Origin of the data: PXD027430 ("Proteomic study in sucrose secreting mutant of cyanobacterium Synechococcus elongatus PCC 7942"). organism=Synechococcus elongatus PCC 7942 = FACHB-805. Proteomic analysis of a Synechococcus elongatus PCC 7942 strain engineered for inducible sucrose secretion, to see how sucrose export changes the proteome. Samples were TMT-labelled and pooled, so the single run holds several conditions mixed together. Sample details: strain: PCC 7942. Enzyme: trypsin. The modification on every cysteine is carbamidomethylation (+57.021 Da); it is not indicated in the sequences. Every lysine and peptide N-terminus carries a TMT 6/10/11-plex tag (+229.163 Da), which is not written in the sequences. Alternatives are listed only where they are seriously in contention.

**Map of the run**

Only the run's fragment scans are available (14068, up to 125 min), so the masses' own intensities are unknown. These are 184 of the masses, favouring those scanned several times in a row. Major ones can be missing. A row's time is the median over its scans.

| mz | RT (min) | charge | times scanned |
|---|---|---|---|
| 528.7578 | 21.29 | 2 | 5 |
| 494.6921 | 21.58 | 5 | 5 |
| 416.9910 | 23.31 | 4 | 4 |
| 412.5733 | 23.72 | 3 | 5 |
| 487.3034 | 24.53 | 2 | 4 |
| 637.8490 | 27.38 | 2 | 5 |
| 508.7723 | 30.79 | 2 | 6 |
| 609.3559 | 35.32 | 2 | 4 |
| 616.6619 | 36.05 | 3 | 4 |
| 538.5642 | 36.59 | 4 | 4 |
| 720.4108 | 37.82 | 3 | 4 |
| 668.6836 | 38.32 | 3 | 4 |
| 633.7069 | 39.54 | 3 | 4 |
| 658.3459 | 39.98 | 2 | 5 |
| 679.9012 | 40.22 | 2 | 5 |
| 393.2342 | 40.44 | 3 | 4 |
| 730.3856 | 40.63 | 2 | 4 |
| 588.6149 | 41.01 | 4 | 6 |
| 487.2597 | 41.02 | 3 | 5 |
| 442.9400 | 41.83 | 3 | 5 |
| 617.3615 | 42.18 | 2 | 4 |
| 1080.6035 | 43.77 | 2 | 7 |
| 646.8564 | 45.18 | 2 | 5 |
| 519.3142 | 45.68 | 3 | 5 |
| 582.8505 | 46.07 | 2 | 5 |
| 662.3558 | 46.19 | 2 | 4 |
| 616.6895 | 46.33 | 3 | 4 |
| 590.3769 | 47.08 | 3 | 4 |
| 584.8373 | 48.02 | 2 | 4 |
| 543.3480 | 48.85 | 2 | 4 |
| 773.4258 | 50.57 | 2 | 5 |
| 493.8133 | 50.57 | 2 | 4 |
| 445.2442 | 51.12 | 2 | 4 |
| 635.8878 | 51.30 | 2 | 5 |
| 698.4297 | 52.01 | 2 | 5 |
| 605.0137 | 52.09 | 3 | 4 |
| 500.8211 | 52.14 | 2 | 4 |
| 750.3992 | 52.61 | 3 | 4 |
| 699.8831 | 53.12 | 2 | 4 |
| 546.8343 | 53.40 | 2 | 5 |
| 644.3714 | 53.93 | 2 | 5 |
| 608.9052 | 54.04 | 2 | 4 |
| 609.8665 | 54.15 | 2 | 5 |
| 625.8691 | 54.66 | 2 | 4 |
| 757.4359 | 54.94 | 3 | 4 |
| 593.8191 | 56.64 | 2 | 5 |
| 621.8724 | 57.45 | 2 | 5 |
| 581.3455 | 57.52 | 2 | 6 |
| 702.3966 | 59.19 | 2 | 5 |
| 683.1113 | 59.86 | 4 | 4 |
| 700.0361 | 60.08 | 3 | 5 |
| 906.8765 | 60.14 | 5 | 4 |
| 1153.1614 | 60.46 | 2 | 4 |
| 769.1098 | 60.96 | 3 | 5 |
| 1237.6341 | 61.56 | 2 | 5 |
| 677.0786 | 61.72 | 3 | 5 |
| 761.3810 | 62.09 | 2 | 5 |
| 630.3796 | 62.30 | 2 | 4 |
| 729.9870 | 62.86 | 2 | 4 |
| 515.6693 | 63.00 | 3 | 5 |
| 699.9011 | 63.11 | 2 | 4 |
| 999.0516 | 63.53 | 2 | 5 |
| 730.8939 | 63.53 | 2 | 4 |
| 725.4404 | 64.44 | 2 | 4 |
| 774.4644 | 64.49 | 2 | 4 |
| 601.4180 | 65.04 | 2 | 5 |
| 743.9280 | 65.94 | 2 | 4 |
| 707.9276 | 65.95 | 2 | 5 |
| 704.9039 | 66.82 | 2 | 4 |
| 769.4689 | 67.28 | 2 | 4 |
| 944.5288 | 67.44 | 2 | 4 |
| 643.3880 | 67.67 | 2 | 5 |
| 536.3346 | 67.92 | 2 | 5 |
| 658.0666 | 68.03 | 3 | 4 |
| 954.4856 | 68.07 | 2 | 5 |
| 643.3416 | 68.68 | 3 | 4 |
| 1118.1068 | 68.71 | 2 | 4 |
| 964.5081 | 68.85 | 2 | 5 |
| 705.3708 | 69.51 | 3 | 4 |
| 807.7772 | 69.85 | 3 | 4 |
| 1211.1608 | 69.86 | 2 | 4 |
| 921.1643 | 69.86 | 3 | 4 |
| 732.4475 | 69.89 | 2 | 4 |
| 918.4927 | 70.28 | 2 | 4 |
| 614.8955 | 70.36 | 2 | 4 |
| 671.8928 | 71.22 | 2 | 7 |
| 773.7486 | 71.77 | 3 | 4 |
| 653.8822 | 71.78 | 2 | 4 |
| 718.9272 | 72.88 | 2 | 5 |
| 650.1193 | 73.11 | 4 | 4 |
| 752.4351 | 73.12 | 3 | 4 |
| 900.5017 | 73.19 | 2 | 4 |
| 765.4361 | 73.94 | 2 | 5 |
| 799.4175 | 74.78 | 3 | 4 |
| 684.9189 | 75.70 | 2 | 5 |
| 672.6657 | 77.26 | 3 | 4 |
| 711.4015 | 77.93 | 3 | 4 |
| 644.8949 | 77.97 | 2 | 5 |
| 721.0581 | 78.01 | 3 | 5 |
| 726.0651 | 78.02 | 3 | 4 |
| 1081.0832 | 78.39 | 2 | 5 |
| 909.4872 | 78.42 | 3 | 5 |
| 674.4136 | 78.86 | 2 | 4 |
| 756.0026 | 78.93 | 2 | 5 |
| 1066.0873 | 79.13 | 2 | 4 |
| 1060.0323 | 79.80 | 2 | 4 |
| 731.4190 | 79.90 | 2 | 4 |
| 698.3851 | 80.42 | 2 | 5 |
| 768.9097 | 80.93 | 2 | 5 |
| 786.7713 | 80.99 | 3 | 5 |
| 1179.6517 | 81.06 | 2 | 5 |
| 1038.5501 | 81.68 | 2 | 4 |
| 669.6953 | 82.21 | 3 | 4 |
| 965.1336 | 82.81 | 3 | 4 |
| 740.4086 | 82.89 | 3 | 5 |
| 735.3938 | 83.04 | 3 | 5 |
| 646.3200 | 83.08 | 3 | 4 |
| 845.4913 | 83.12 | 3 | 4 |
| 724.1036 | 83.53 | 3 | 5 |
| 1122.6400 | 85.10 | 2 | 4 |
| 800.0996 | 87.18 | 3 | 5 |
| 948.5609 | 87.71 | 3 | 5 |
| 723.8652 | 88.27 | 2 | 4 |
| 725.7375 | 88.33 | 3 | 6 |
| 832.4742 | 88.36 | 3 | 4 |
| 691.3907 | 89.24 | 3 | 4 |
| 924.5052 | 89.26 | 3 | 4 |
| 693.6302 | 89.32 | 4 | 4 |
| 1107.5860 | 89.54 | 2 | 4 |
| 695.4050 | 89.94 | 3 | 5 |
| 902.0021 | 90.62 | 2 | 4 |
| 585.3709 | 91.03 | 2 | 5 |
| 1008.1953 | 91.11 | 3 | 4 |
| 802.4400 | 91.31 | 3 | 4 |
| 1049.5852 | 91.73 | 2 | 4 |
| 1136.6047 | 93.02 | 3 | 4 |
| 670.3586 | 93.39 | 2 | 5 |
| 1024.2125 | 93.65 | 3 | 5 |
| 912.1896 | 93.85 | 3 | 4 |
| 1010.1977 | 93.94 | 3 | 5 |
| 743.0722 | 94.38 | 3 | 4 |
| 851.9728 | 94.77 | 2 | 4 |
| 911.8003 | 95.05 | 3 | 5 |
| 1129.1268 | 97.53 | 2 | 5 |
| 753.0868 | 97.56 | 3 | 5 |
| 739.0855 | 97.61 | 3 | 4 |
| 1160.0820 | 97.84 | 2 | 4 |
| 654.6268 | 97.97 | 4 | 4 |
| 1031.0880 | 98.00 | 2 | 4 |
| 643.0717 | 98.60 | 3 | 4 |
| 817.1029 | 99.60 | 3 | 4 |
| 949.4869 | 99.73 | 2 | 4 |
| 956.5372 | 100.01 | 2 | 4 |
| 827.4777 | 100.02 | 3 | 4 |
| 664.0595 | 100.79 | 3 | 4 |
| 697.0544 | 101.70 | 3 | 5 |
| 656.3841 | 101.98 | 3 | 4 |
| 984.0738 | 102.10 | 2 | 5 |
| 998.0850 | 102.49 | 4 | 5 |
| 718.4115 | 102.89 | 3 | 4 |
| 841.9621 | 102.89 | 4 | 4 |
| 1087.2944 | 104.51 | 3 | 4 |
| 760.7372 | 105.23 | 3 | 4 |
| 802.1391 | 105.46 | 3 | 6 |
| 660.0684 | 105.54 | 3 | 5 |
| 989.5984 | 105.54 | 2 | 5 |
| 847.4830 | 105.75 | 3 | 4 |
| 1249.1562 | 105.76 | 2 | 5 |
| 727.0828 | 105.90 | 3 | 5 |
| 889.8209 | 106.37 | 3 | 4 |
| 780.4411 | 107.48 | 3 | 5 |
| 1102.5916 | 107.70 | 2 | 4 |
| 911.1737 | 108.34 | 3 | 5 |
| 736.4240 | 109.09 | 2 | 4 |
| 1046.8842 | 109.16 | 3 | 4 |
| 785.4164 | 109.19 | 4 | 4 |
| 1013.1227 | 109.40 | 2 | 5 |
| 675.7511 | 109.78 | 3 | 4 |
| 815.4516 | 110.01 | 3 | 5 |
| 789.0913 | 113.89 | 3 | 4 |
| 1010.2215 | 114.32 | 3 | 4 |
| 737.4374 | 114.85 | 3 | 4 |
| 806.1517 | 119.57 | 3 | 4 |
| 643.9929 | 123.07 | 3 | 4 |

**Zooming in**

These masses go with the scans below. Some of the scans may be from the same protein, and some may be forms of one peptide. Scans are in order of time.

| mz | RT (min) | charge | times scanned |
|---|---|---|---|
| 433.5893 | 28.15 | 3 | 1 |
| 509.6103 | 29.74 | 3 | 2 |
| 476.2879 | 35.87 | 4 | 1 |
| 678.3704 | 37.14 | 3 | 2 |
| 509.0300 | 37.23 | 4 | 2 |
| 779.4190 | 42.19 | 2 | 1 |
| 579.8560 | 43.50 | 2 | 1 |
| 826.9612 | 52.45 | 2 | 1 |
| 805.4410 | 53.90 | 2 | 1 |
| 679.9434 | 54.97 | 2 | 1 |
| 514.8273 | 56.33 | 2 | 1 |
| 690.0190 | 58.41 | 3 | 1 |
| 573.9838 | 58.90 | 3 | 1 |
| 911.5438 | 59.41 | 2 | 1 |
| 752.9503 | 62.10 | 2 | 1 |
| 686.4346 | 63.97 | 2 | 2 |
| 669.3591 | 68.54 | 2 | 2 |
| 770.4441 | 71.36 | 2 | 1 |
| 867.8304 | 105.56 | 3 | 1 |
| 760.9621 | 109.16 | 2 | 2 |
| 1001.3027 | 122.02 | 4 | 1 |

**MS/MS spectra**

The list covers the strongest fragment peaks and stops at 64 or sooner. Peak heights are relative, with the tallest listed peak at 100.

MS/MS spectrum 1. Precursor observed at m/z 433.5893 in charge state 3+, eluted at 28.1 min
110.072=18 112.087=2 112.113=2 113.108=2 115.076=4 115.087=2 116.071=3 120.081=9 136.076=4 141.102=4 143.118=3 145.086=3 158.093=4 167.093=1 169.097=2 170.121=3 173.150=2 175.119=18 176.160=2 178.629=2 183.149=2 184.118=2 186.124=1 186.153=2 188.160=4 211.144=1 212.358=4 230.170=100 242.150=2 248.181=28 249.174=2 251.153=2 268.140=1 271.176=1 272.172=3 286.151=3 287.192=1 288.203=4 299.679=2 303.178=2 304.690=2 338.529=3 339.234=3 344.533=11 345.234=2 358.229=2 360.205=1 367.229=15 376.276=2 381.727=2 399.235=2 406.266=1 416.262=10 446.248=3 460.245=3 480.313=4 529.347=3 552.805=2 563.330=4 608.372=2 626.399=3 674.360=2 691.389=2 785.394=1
Peak identities: y1 +R 175.119 | y2 +Q 303.178 | y3 +I 416.262 | y4 +F 563.330 | y5 +Q 691.389 | b1 +H 367.229 | b1++ 184.118 | b2 +L 480.313 | b3 +Q 608.372 | b3++ 304.690 | y1-NH3 158.093 | y2-NH3 286.151 | y3-NH3 399.235 | y5-NH3 674.360 | b4-NH3++ 360.205 | a1 339.234 | imm. H 110.072 | imm. R-NH3 112.087 | imm. F 120.081 | whole tag 230.170
Best candidate: HLQQFIQR
How sure: very high
Protein: Ribosomal protein uS12 methylthiotransferase RimO (rimO, Q935Y2)

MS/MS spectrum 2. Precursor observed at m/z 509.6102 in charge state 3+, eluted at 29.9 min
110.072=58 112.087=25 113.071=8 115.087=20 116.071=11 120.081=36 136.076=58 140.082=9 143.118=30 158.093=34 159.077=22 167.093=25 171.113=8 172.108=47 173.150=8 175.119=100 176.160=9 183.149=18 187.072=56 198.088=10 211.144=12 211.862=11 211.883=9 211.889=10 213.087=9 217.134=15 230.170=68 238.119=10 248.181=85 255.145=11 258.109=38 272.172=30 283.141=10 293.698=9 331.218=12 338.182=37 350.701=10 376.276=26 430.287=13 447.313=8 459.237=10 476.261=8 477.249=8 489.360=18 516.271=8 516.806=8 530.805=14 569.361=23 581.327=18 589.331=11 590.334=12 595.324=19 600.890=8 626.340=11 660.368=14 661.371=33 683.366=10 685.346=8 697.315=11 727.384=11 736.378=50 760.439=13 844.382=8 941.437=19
Peak identities: y1 +R 175.119 | y2 +Y 338.182 | y5 +TEE 697.315 | y6 +F 844.382 | y7 +P 941.437 | b1 +T 331.218 | b2 +V 430.287 | b3++ +R 293.698 | b7++ 530.805 | b8++ +E 595.324 | y1-NH3 158.093 | b3-NH3 569.361 | imm. R-NH3 112.087 | imm. F 120.081 | imm. Y 136.076 | whole tag 230.170
Best candidate: TVRPFTEEYR
How sure: very high
Protein: Adenosylhomocysteinase (ahcY, Q31QL9)

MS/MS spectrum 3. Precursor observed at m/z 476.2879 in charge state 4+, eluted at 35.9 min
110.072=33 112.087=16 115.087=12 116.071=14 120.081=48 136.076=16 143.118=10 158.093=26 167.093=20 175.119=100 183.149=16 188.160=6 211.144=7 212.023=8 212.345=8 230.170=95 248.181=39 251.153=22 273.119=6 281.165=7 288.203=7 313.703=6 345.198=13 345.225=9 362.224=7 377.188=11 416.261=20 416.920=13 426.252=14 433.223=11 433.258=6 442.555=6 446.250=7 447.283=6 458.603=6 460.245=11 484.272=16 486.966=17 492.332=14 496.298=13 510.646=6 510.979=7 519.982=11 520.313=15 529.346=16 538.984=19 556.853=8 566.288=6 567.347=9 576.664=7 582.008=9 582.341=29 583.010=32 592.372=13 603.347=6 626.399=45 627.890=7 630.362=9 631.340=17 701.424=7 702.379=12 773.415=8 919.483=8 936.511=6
Peak identities: y1 +R 175.119 | y2 +I 288.203 | y3 +G 345.225 | y4 +A 416.261 | y5 +L 529.346 | y6 +P 626.399 | y6++ 313.703 | y7++ +K 492.332 | y8++ +E 556.853 | y9++ +A 592.372 | y10++ +A 627.890 | y11++ +F 701.424 | b1 +D 345.198 | b2++ +R 251.153 | b6 919.483 | b6++ 460.245 | b7+++ +K 426.252 | b8+++ +P 458.603 | b9+++ +L 496.298 | b10+++ +A 519.982 | b11+++ +G 538.984 | y1-NH3 158.093 | b2-NH3 484.272 | b3-H2O 630.362 | b3-NH3 631.340 | b4-NH3 702.379 | b5-NH3 773.415 | int. PL-CO 183.149 | int. PL 211.144 | int. RFAA 446.250 | imm. R-NH3 112.087 | imm. F 120.081 | whole tag 230.170 | b10+++ isotope 520.313
Best candidate: DRFAAEKPLAGIR
How sure: very high
Protein: Adenosylhomocysteinase (ahcY, Q31QL9)

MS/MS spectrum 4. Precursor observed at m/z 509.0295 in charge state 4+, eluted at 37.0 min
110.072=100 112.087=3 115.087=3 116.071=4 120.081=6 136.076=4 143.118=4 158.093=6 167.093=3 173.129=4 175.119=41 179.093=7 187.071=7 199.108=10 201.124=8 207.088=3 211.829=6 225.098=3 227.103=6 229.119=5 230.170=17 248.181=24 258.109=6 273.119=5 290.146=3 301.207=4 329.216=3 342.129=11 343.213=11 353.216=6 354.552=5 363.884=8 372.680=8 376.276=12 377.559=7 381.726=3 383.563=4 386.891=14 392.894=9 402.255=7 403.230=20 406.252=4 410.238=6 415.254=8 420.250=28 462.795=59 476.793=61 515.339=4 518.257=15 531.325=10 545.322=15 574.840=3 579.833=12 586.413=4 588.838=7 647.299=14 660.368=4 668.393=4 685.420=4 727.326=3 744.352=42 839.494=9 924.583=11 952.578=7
Peak identities: y1 +R 175.119 | y2 +D 290.146 | y3 +L 403.230 | y4 +D 518.257 | y5 +E 647.299 | y6 +P 744.352 | y6++ 372.680 | b4 685.420 | b4++ 343.213 | b6 +PG 839.494 | b6++ 420.250 | b7 +I 952.578 | b7++ 476.793 | b8++ +H 545.322 | b8+++ 363.884 | b9++ +S 588.838 | b9+++ 392.894 | y1-NH3 158.093 | y2-NH3 273.119 | y6-NH3 727.326 | b4-NH3 668.393 | b9-H2O++ 579.833 | a7 924.583 | int. SI-CO 173.129 | int. EP-CO 199.108 | int. SI 201.124 | int. HS-H2O 207.088 | int. HS 225.098 | int. EP 227.103 | int. DL 229.119 | int. PED 342.129 | imm. H 110.072 | imm. R-NH3 112.087 | whole tag 230.170
Best candidate: GRLEPGIHSIPEDLDR
How sure: very high
Protein: Adenosylhomocysteinase (ahcY, Q31QL9)

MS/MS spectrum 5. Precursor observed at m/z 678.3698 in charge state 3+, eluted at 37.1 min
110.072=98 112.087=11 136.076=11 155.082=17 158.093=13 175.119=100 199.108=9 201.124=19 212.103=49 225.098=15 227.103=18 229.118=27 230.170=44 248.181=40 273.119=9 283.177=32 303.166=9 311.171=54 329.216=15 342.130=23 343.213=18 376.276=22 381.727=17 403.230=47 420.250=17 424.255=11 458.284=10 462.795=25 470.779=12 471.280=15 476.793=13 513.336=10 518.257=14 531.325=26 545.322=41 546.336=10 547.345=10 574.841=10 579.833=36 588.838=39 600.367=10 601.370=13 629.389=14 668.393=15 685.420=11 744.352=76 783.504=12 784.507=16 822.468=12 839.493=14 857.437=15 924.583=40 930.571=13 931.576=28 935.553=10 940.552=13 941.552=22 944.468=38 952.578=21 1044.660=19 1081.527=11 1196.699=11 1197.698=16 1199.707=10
The same neutral mass as scan 4, in a different charge state and at about the same time. Shared peaks include scan 4's b7, b7++, b8++, b9++, y1, y3, y4 and y6.
Peak identities: y1 +R 175.119 | y3 +LD 403.230 | y4 +D 518.257 | y6 +PE 744.352 | y7 +I 857.437 | y8 +S 944.468 | y9 +H 1081.527 | b4 685.420 | b4++ 343.213 | b6 +PG 839.493 | b6++ 420.250 | b7 +I 952.578 | b7++ 476.793 | b8++ +H 545.322 | b9++ +S 588.838 | y1-NH3 158.093 | y2-NH3 273.119 | b4-NH3 668.393 | b6-NH3 822.468 | b7-NH3 935.553 | b9-H2O++ 579.833 | a7 924.583 | int. PG 155.082 | int. EP-CO 199.108 | int. SI 201.124 | int. HS 225.098 | int. EP 227.103 | int. DL 229.118 | int. PED 342.130 | imm. H 110.072 | imm. R-NH3 112.087 | whole tag 230.170
Best candidate: GRLEPGIHSIPEDLDR
How sure: very high
Protein: Adenosylhomocysteinase (ahcY, Q31QL9)

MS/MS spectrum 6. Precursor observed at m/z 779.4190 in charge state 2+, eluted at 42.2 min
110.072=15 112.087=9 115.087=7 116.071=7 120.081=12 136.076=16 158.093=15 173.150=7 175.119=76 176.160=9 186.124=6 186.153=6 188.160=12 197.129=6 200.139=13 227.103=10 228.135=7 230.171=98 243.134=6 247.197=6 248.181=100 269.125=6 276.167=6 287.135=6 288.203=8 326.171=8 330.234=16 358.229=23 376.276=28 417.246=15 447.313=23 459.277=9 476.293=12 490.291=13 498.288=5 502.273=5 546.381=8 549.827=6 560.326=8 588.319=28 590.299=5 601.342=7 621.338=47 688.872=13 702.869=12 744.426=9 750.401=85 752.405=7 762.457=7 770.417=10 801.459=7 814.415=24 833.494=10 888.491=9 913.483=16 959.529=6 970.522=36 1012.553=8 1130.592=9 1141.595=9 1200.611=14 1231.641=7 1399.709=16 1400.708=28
Peak identities: y1 +R 175.119 | y3 +LE 417.246 | y6 +VVE 744.426 | y8 +PE 970.522 | y10 +TE 1200.611 | b1 +Q 358.229 | b2 +T 459.277 | b3 +E 588.319 | b5 +PE 814.415 | b6 +V 913.483 | b7 +V 1012.553 | b8 +E 1141.595 | y1-NH3 158.093 | y2-NH3 287.135 | a1 330.234 | a3 560.326 | prec-H2O++ 770.417 | int. PEV 326.171 | imm. R-NH3 112.087 | whole tag 230.171
Best candidate: QTEPEVVELER
How sure: very high
Protein: Ribosome maturation factor RimM (rimM, Q31KY0)

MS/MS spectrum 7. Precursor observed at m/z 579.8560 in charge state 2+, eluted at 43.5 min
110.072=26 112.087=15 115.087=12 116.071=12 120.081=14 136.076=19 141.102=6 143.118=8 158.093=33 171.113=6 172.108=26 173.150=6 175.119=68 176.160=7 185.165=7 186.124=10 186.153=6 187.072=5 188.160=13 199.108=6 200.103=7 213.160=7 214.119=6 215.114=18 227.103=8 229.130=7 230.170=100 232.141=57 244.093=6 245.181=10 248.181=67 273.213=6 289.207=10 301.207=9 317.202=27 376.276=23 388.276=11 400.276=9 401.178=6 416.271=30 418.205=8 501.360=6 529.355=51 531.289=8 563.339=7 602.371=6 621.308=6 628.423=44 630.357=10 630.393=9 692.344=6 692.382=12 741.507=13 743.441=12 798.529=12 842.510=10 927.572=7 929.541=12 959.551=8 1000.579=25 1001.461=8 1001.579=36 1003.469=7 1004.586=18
Peak identities: y1 +R 175.119 | y2 +G 232.141 | y4 +GE 418.205 | y5 +L 531.289 | y6 +V 630.357 | y7 +I 743.441 | y8 +V 842.510 | b1 +S 317.202 | b2 +V 416.271 | b3 +I 529.355 | b4 +V 628.423 | b5 +L 741.507 | b6 +G 798.529 | b7 +E 927.572 | y1-NH3 158.093 | y2-NH3 215.114 | y4-NH3 401.178 | a1 289.207 | a2 388.276 | a3 501.360 | int. LG-CO 143.118 | int. LG 171.113 | int. VI-CO 185.165 | int. GE 187.072 | int. VI 213.160 | int. GEG 244.093 | imm. R-NH3 112.087 | whole tag 230.170
Best candidate: SVIVLGEGR
How sure: very high
Protein: Adenosylhomocysteinase (ahcY, Q31QL9)

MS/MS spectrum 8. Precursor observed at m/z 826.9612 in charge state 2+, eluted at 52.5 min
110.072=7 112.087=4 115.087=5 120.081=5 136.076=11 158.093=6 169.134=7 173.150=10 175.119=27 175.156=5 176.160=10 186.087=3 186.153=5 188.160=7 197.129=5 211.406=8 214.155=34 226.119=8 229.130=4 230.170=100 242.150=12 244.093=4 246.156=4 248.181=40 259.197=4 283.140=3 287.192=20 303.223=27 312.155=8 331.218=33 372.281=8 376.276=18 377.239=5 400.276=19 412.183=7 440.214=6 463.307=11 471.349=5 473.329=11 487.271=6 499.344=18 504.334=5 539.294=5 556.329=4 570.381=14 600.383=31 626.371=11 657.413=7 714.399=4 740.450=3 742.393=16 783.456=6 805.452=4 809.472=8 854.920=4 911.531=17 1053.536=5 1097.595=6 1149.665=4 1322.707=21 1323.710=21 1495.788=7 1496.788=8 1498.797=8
Peak identities: y1 +R 175.119 | y2 +A 246.156 | y5 +QLL 600.383 | y8 +PVD 911.531 | y10 +GE 1097.595 | y12 +PQ 1322.707 | b1 +T 331.218 | b3 +PQ 556.329 | b5 +GE 742.393 | b8 +PVD 1053.536 | y1-NH3 158.093 | y2-NH3 229.130 | a1 303.223 | a2 400.276 | a5 714.399 | int. PQG 283.140 | int. PVD 312.155 | int. PQGE 412.183 | int. PVDQ 440.214 | imm. R-NH3 112.087 | whole tag 230.170 | y12 isotope 1323.710
Best candidate: TPQGEPVDQLLAR
How sure: very high
Protein: AB hydrolase-1 domain-containing protein (Synpcc7942_2532, Q31K57)

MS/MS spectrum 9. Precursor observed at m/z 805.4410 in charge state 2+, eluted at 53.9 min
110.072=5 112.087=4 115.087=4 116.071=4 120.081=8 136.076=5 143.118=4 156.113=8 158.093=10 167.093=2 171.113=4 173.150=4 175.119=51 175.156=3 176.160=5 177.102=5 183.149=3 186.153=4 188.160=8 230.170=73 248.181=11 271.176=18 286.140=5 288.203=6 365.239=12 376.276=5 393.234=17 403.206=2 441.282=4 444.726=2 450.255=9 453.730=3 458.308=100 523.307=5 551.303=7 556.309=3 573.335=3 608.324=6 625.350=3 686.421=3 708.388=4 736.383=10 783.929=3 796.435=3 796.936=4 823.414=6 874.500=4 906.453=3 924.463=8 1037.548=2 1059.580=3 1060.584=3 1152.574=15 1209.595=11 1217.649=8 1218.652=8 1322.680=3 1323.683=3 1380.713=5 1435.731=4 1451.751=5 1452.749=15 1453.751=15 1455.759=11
Peak identities: y1 +R 175.119 | y2 +I 288.203 | y4 +GI 458.308 | y5 +D 573.335 | y6 +L 686.421 | y8 +ST 874.500 | y10 +GQ 1059.580 | y12 +GT 1217.649 | b1 +Y 393.234 | b2 +G 450.255 | b3 +T 551.303 | b4 +G 608.324 | b5 +Q 736.383 | b6 +S 823.414 | b7 +T 924.463 | b8 +L 1037.548 | b9 +D 1152.574 | b10 +G 1209.595 | b11 +I 1322.680 | y1-NH3 158.093 | y2-NH3 271.176 | y4-NH3 441.282 | y5-NH3 556.309 | b7-H2O 906.453 | a1 365.239 | a3 523.307 | a5 708.388 | prec-H2O++ 796.435 | prec-NH3++ 796.936 | int. GI-CO 143.118 | int. GI 171.113 | int. LDG 286.140 | imm. R-NH3 112.087 | imm. Y 136.076 | whole tag 230.170 | y10 isotope 1060.584 | y12 isotope 1218.652 | b11 isotope 1323.683
Best candidate: YGTGQSTLDGIIR
How sure: very high
Protein: Adenosylhomocysteinase (ahcY, Q31QL9)

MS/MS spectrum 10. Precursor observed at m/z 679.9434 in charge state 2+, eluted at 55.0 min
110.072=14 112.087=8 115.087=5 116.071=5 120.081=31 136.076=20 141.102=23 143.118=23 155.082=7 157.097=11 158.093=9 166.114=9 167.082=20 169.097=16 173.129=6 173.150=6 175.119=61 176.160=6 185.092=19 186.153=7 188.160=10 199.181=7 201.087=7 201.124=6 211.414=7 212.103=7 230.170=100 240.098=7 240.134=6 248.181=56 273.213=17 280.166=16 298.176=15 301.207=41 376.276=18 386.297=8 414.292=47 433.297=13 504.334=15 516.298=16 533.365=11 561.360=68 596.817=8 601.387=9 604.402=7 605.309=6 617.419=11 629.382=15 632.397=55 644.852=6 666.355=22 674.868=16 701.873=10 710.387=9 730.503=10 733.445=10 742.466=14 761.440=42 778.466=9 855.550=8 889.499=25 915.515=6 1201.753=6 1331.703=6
Peak identities: y1 +K 376.276 | y2 +G 433.297 | y3 +A 504.334 | y4 +L 617.419 | y5 +L 730.503 | b1 +A 301.207 | b3 +TN 516.298 | b4 +I 629.382 | b5 +L 742.466 | b6 +L 855.550 | a1 273.213 | a4 601.387 | whole tag 230.170
Best candidate: ATNILLAGK
How sure: very high
Protein: Adenosylhomocysteinase (ahcY, Q31QL9)

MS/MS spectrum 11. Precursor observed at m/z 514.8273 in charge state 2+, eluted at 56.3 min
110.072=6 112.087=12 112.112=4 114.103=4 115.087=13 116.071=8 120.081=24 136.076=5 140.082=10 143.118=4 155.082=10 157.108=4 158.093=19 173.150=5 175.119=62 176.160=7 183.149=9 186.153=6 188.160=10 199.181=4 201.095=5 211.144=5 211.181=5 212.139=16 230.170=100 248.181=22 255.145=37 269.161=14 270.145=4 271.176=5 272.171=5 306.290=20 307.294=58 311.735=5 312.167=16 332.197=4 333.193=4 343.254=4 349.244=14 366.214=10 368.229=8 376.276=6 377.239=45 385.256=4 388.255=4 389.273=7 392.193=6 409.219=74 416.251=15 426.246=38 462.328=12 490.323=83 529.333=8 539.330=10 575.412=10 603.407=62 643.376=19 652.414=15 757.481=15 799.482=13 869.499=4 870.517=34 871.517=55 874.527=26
Peak identities: y1 +R 175.119 | y2 +P 272.171 | y4 +PG 426.246 | y5 +I 539.330 | y6 +L 652.414 | b1 +F 377.239 | b2 +L 490.323 | b3 +I 603.407 | b5 +PG 757.481 | y1-H2O 157.108 | y1-NH3 158.093 | y2-NH3 255.145 | y3-NH3 312.167 | y4-NH3 409.219 | a1 349.244 | a2 462.328 | a3 575.412 | int. PG 155.082 | int. IP-CO 183.149 | int. IP 211.144 | imm. R-NH3 112.087 | imm. F 120.081 | whole tag 230.170
Best candidate: FLIPGPR
How sure: very high
Protein: Ribosome maturation factor RimM (rimM, Q31KY0)

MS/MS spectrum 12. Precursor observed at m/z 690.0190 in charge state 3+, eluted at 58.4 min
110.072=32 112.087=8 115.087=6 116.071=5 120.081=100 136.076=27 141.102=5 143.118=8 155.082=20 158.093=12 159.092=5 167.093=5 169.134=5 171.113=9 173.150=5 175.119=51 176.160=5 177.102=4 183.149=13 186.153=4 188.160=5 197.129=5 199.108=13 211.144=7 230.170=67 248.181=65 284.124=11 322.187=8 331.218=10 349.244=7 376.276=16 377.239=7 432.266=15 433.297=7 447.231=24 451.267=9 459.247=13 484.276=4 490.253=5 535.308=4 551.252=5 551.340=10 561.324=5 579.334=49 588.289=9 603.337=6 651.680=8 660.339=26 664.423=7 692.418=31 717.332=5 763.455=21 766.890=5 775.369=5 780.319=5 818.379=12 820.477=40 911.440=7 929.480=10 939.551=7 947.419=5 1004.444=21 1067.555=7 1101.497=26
Peak identities: y1 +R 175.119 | y2 +F 322.187 | y3 +H 459.247 | y4 +E 588.289 | y5 +E 717.332 | y6 +T 818.379 | y7 +E 947.419 | y8 +G 1004.444 | y9 +P 1101.497 | y9++ 551.252 | b1 +T 331.218 | b2 +T 432.266 | b3 +F 579.334 | b4 +I 692.418 | b5 +A 763.455 | b6 +G 820.477 | y1-NH3 158.093 | b3-H2O 561.324 | a3 551.340 | a4 664.423 | int. PG 155.082 | int. PGE 284.124 | imm. H 110.072 | imm. R-NH3 112.087 | imm. F 120.081 | whole tag 230.170
Best candidate: TTFIAGFPGETEEHFR
How sure: very high
Protein: Ribosomal protein uS12 methylthiotransferase RimO (rimO, Q935Y2)

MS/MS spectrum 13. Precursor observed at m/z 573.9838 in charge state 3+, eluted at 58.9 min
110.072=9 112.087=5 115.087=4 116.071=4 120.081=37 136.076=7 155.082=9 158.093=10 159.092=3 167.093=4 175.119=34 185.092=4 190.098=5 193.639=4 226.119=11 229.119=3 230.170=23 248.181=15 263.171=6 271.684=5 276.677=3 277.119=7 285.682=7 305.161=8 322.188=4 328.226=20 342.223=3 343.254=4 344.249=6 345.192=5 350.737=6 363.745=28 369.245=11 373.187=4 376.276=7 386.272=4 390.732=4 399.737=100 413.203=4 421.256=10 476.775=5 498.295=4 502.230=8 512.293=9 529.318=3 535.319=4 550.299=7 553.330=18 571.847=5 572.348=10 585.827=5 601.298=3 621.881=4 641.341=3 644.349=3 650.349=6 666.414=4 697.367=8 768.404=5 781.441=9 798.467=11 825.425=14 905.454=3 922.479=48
Peak identities: y1 +R 175.119 | y2 +F 322.188 | y3 +V 421.256 | y4 +E 550.299 | y5 +F 697.367 | y6 +A 768.404 | y7 +G 825.425 | y8 +P 922.479 | b1 +R 386.272 | b1++ 193.639 | b3++ +PS 285.682 | b4++ +L 342.223 | b5 +D 798.467 | b5++ 399.737 | b7++ +PG 476.775 | b8++ +A 512.293 | b9++ +F 585.827 | b10++ +E 650.349 | y1-NH3 158.093 | y2-NH3 305.161 | y8-NH3 905.454 | b3-NH3 553.330 | b3-H2O++ 276.677 | b4-NH3 666.414 | b5-NH3 781.441 | b5-H2O++ 390.732 | b10-H2O++ 641.341 | int. PG 155.082 | int. PS 185.092 | int. PGA 226.119 | int. LD 229.119 | int. FE 277.119 | int. PGAF 373.187 | int. PSLD 413.203 | int. PGAFE 502.230 | int. PGAFEV 601.298 | imm. R-NH3 112.087 | imm. F 120.081 | whole tag 230.170
Best candidate: RPSLDPGAFEVFR
How sure: very high
Protein: AB hydrolase-1 domain-containing protein (Synpcc7942_2532, Q31K57)

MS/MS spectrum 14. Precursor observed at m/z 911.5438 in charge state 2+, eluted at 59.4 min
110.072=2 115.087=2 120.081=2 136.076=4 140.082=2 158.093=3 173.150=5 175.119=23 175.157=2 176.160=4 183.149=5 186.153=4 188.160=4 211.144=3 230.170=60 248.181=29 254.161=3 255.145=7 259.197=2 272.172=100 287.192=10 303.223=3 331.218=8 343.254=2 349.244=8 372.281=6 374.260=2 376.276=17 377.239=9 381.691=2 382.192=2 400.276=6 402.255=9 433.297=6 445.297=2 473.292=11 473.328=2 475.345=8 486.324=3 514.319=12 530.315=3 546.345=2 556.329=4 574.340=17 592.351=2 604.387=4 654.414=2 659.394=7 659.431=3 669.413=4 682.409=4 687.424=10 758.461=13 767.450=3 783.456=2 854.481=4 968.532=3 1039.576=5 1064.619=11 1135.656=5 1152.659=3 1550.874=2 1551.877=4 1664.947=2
Peak identities: y1 +K 376.276 | y2 +V 475.345 | y3 +E 604.387 | y4 +Y 767.450 | y5 +S 854.481 | y7 +PI 1064.619 | y8 +A 1135.656 | b1 +T 331.218 | b2 +A 402.255 | b3 +A 473.292 | b4 +T 574.340 | b5 +I 687.424 | b6 +A 758.461 | b4-H2O 556.329 | b5-H2O 669.413 | a1 303.223 | a2 374.260 | a3 445.297 | a4 546.345 | a5 659.431 | imm. Y 136.076 | whole tag 230.170
Best candidate: TAATIAPISYEVK
How sure: very high
Protein: Adenosylhomocysteinase (ahcY, Q31QL9)

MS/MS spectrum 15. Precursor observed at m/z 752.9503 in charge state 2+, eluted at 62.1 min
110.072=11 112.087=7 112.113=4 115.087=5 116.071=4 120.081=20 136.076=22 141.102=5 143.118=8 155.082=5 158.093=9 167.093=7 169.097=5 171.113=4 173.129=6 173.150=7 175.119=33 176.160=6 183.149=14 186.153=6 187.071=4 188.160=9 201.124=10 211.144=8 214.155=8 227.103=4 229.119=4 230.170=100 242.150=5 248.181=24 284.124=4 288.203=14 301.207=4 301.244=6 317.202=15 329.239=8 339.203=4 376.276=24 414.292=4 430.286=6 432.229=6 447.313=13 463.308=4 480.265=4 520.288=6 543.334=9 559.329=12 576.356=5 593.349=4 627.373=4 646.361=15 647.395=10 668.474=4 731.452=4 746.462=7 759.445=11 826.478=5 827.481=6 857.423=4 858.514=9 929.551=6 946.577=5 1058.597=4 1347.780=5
Peak identities: y1 +K 376.276 | y2 +A 447.313 | y3 +E 576.356 | y4 +A 647.395 | y5 +V 746.462 | y7 +SI 946.577 | b1 +S 317.202 | b2 +I 430.286 | b3 +E 559.329 | b4 +S 646.361 | b5 +I 759.445 | b6 +V 858.514 | b7 +A 929.551 | b8 +E 1058.597 | a5 731.452 | whole tag 230.170
Best candidate: SIESIVAEAK
How sure: very high
Protein: Ribosomal protein uS12 methylthiotransferase RimO (rimO, Q935Y2)

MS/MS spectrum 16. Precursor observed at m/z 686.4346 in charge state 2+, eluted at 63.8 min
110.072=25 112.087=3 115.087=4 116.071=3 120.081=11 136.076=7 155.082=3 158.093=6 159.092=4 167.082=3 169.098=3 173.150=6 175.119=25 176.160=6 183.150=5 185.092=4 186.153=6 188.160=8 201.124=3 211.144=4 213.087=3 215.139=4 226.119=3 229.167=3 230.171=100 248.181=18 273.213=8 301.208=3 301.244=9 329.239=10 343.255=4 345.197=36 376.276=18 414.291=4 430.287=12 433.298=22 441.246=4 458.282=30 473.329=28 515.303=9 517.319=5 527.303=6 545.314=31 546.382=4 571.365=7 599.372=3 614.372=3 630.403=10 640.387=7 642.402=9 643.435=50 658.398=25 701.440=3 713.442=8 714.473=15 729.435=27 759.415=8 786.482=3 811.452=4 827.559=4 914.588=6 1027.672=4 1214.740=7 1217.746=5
Peak identities: y1 +K 376.276 | y2 +G 433.298 | y3 +L 546.382 | y4 +P 643.435 | y5 +A 714.473 | y6 +L 827.559 | y7 +S 914.588 | y8 +L 1027.672 | b1 +D 345.197 | b2 +L 458.282 | b3 +S 545.314 | b4 +L 658.398 | b5 +A 729.435 | b3-H2O 527.303 | b4-H2O 640.387 | a2 430.287 | a3 517.319 | a4 630.403 | a5 701.440 | int. AP 169.098 | int. PL-CO 183.150 | int. LS 201.124 | int. PL 211.144 | whole tag 230.171
Best candidate: DLSLAPLGK
How sure: very high
Protein: Adenosylhomocysteinase (ahcY, Q31QL9)

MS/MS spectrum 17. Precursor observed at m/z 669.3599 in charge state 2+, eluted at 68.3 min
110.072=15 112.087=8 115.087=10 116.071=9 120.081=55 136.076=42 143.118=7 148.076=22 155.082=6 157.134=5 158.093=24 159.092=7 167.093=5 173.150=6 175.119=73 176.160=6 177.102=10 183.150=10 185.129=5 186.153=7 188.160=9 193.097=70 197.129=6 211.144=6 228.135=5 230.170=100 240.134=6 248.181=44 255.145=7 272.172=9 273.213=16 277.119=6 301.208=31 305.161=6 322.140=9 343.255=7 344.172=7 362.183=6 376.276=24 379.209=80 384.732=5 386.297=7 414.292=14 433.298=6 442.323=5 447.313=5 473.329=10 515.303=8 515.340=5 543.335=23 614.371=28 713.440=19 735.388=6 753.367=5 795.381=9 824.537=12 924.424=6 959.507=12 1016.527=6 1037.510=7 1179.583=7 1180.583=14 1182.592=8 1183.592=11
Peak identities: y1 +R 175.119 | y3 +GF 379.209 | y7 795.381 | y8 +E 924.424 | y9 +I 1037.510 | b1 +A 301.208 | b2 +I 414.292 | b3 +E 543.335 | b4 +A 614.371 | b5 +V 713.440 | b7 +MD 959.507 | b8 +G 1016.527 | y1-NH3 158.093 | y2-NH3 305.161 | y3-NH3 362.183 | a1 273.213 | a2 386.297 | a3 515.340 | imm. R-NH3 112.087 | imm. F 120.081 | whole tag 230.170
Best candidate: AIEAVMDGFR
How sure: very high
Protein: Adenosylhomocysteinase (ahcY, Q31QL9)

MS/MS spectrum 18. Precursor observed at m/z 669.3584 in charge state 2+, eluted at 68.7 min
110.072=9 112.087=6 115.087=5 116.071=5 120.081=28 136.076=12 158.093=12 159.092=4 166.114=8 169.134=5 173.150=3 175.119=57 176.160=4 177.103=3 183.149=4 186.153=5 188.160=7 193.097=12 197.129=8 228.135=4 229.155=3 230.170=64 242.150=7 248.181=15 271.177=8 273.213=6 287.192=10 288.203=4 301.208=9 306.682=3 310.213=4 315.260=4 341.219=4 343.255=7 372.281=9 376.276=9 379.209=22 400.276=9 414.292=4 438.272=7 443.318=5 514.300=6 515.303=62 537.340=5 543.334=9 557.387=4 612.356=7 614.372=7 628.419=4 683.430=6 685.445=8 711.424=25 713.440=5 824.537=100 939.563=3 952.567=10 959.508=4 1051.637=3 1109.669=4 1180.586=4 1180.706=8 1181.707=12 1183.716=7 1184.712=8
Same precursor as scan 17 and at about the same time. The peaks in common include scan 17's b1, b2, b3, b4, b5, b7, y1 and y3.
Peak identities: y1 +R 175.119 | y3 +GF 379.209 | b1 +A 301.208 | b2 +I 414.292 | b3 +E 543.334 | b4 +A 614.372 | b5 +V 713.440 | b7 +MD 959.508 | y1-NH3 158.093 | a1 273.213 | a5 685.445 | imm. R-NH3 112.087 | imm. F 120.081 | whole tag 230.170
Best candidate: AIEAVMDGFR
How sure: very high
Protein: Adenosylhomocysteinase (ahcY, Q31QL9)
Looks chimeric with: GLDPVIQVLR (2+), giving y2 288.203 | b2 400.276 | b3 515.303 | b4 612.356 | y5 628.419 | b5 711.424 | y7 824.537 | y8 939.563 | b7 952.567 | b8 1051.637

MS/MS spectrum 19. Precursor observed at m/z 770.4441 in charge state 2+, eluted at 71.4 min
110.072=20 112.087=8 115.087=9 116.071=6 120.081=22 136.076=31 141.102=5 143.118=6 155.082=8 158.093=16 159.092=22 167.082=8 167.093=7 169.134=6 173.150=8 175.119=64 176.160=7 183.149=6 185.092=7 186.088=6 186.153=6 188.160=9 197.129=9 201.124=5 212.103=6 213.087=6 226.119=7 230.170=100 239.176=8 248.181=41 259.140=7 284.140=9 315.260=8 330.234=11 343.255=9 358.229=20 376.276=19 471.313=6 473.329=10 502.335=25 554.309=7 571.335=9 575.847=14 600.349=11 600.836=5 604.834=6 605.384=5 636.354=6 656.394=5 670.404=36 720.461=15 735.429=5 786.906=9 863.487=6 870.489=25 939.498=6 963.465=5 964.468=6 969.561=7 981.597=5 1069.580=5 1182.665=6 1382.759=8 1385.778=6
Peak identities: y1 +R 175.119 | y4 +PWI 571.335 | y5 +V 670.404 | y9 1069.580 | y10 +L 1182.665 | b1 +Q 358.229 | b2 +L 471.313 | b4 +GQ 656.394 | b6 +VD 870.489 | b7 +V 969.561 | y1-NH3 158.093 | y4-NH3 554.309 | a1 330.234 | imm. R-NH3 112.087 | imm. W 159.092 | whole tag 230.170
Best candidate: QLGQVDVPWIR
How sure: very high
Protein: Ribosomal protein uS12 methylthiotransferase RimO (rimO, Q935Y2)

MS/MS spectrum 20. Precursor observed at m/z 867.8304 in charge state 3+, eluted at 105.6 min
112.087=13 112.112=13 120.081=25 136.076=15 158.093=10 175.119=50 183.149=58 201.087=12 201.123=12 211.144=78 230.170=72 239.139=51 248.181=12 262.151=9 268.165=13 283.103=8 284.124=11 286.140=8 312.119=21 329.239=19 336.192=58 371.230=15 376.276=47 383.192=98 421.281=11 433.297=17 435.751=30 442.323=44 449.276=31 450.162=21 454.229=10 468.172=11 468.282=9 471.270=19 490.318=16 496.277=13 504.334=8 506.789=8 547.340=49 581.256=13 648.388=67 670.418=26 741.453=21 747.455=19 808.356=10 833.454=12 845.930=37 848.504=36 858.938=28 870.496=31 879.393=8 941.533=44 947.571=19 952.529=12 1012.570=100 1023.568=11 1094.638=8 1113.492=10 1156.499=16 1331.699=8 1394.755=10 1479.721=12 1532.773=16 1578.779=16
Peak identities: y1 +K 376.276 | y2 +N 490.318 | y3 +G 547.340 | y4 +T 648.388 | y5 +V 747.455 | y6 +T 848.504 | y7 +V 947.571 | y8 +F 1094.638 | b1 +V 329.239 | b2 +L 442.323 | b4 +PM 670.418 | b5 +A 741.453 | b6 +E 870.496 | b7 +A 941.533 | b8 +A 1012.570 | b12 1394.755 | int. PLG 268.165 | int. LGD 286.140 | int. PLGD 383.192 | int. PLGDL 496.277 | imm. F 120.081 | whole tag 230.170
Best candidate: VLPMAEAAPLGDLFVTVTGNK
How sure: very high
Protein: Adenosylhomocysteinase (ahcY, Q31QL9)

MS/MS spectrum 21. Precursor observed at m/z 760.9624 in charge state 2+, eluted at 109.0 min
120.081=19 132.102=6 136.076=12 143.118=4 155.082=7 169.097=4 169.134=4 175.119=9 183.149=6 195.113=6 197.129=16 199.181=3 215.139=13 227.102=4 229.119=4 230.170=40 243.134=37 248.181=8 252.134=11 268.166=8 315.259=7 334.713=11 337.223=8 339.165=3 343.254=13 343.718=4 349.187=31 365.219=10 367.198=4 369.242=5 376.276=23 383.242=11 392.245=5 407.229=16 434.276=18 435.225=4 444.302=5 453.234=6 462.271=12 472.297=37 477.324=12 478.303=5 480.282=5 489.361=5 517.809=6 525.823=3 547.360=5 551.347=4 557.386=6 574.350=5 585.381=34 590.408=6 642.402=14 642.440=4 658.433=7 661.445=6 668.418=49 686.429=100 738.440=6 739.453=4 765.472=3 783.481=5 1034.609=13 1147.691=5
Peak identities: y1 +L 132.102 | y7 738.440 | b1 +I 343.254 | b2 +E 472.297 | b3 +I 585.381 | b4 +T 686.429 | b5 +P 783.481 | b8 +PPG 1034.609 | b9 +L 1147.691 | y2-H2O 243.134 | b4-H2O 668.418 | b5-H2O 765.472 | a1 315.259 | a2 444.302 | a3 557.386 | a4 658.433 | int. PG 155.082 | int. PP 195.113 | int. IT-H2O 197.129 | int. IT 215.139 | int. PPG 252.134 | int. PGL 268.166 | int. PPPG 349.187 | int. PPGL 365.219 | int. PPPGL 462.271 | int. PPGLL 478.303 | whole tag 230.170
Best candidate: IEITPPPGLLEL
How sure: very high
Protein: Ribosome maturation factor RimM (rimM, Q31KY0)

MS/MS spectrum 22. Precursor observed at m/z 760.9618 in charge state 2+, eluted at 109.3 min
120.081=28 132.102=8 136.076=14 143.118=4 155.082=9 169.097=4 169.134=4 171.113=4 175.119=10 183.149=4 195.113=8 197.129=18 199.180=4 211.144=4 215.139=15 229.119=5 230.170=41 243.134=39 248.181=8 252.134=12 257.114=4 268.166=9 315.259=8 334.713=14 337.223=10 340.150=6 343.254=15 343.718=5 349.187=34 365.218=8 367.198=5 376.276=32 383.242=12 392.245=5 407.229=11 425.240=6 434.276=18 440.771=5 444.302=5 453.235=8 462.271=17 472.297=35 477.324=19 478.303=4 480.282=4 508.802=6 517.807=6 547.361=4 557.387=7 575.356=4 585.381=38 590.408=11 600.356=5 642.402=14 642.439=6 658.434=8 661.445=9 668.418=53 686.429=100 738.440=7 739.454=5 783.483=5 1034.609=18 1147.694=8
Same precursor as scan 21 and at about the same time. Shared peaks include that scan's b2, b3, b4, b5, b8, b9, y1 and y7.
Peak identities: y1 +L 132.102 | y7 738.440 | b1 +I 343.254 | b2 +E 472.297 | b3 +I 585.381 | b4 +T 686.429 | b5 +P 783.483 | b8 +PPG 1034.609 | b9 +L 1147.694 | y2-H2O 243.134 | b4-H2O 668.418 | a1 315.259 | a2 444.302 | a3 557.387 | a4 658.434 | int. GL-CO 143.118 | int. PG 155.082 | int. GL 171.113 | int. PP 195.113 | int. IT-H2O 197.129 | int. IT 215.139 | int. PPG 252.134 | int. PGL 268.166 | int. PPPG 349.187 | int. PPGL 365.218 | int. PPPGL 462.271 | int. PPGLL 478.303 | int. PPPGLL 575.356 | whole tag 230.170
Best candidate: IEITPPPGLLEL
How sure: very high
Protein: Ribosome maturation factor RimM (rimM, Q31KY0)

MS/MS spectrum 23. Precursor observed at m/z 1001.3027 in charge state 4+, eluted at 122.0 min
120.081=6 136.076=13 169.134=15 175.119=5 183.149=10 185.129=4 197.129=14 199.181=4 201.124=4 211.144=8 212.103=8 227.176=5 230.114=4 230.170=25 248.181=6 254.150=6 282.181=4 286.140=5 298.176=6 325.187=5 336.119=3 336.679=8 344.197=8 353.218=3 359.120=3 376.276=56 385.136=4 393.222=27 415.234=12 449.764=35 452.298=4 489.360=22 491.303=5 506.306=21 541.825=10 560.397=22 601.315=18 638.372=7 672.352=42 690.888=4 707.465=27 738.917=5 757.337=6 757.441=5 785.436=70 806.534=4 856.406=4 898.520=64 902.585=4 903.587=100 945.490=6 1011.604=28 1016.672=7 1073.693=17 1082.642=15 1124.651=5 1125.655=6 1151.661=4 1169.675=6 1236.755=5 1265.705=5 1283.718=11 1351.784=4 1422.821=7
Peak identities: y1 +K 376.276 | y2 +I 489.360 | y3 +A 560.397 | y4 +F 707.465 | y5 +V 806.534 | y6 +P 903.587 | y6++ 452.298 | y7 +I 1016.672 | y8 +G 1073.693 | y9 +Y 1236.755 | y10 +D 1351.784 | y11 +A 1422.821 | b5 601.315 | b6 +A 672.352 | b7 +I 785.436 | b8 +L 898.520 | b9 +I 1011.604 | b10 +A 1082.642 | b11 +S 1169.675 | b12 +N 1283.718 | b11-H2O 1151.661 | b12-H2O 1265.705 | a7 757.441 | int. PV-CO 169.134 | int. PL-CO 183.149 | int. AI 185.129 | int. PV 197.129 | int. IL-CO 199.181 | int. LS 201.124 | int. PL 211.144 | int. NP 212.103 | int. IL 227.176 | int. TQ 230.114 | int. DVA 286.140 | int. PLS 298.176 | int. NPL 325.187 | int. DYG 336.119 | int. PVF 344.197 | int. QDD 359.120 | int. PVFA 415.234 | imm. F 120.081 | imm. Y 136.076 | whole tag 230.170
Best candidate: AGGADAILIASNPLSTQDDVAASLVADYGIPVFAIK
How sure: very high
Protein: Adenosylhomocysteinase (ahcY, Q31QL9)

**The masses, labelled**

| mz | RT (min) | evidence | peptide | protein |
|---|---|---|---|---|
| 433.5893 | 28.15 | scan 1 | HLQQFIQR | rimO |
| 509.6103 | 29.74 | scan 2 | TVRPFTEEYR | ahcY |
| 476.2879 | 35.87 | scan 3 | DRFAAEKPLAGIR | ahcY |
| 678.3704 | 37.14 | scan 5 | GRLEPGIHSIPEDLDR | ahcY |
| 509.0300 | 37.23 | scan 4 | GRLEPGIHSIPEDLDR | ahcY |
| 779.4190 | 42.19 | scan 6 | QTEPEVVELER | rimM |
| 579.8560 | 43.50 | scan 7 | SVIVLGEGR | ahcY |
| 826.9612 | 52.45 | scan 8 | TPQGEPVDQLLAR | AB hydrolase-1 domain-containing protein (Q31K57) |
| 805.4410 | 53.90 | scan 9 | YGTGQSTLDGIIR | ahcY |
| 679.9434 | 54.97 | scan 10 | ATNILLAGK | ahcY |
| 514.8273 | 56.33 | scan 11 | FLIPGPR | rimM |
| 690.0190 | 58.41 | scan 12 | TTFIAGFPGETEEHFR | rimO |
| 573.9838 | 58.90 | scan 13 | RPSLDPGAFEVFR | AB hydrolase-1 domain-containing protein (Q31K57) |
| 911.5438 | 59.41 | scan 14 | TAATIAPISYEVK | ahcY |
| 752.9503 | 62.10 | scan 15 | SIESIVAEAK | rimO |
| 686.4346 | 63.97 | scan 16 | DLSLAPLGK | ahcY |
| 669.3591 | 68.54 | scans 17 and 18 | AIEAVMDGFR | ahcY |
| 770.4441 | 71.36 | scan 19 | QLGQVDVPWIR | rimO |
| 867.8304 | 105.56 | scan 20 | VLPMAEAAPLGDLFVTVTGNK | ahcY |
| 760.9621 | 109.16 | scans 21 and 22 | IEITPPPGLLEL | rimM |
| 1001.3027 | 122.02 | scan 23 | AGGADAILIASNPLSTQDDVAASLVADYGIPVFAIK | ahcY |

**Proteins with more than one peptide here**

- Scans 1, 12, 15 and 19: 4 peptides of Ribosomal protein uS12 methylthiotransferase RimO (rimO, Q935Y2). These scans cover residues 174-183, 219-229 and 298-321 of its 452 residues.
- Scans 2, 3, 4, 5, 7, 9, 10, 14, 16, 17, 18, 20 and 23: 11 peptides of Adenosylhomocysteinase (ahcY, Q31QL9). These scans cover residues 2-23, 41-53, 73-108, 195-216, 251-281, 322-331, 337-345 and 379-394 of its 426 residues.
- Scans 6, 11, 21 and 22: 3 peptides of Ribosome maturation factor RimM (rimM, Q31KY0). These scans cover residues 40-46, 53-63 and 171-182 of its 182 residues.
- Scans 8 and 13: 2 peptides of AB hydrolase-1 domain-containing protein (Synpcc7942_2532, Q31K57). These scans cover residues 200-212 and 217-229 of its 299 residues.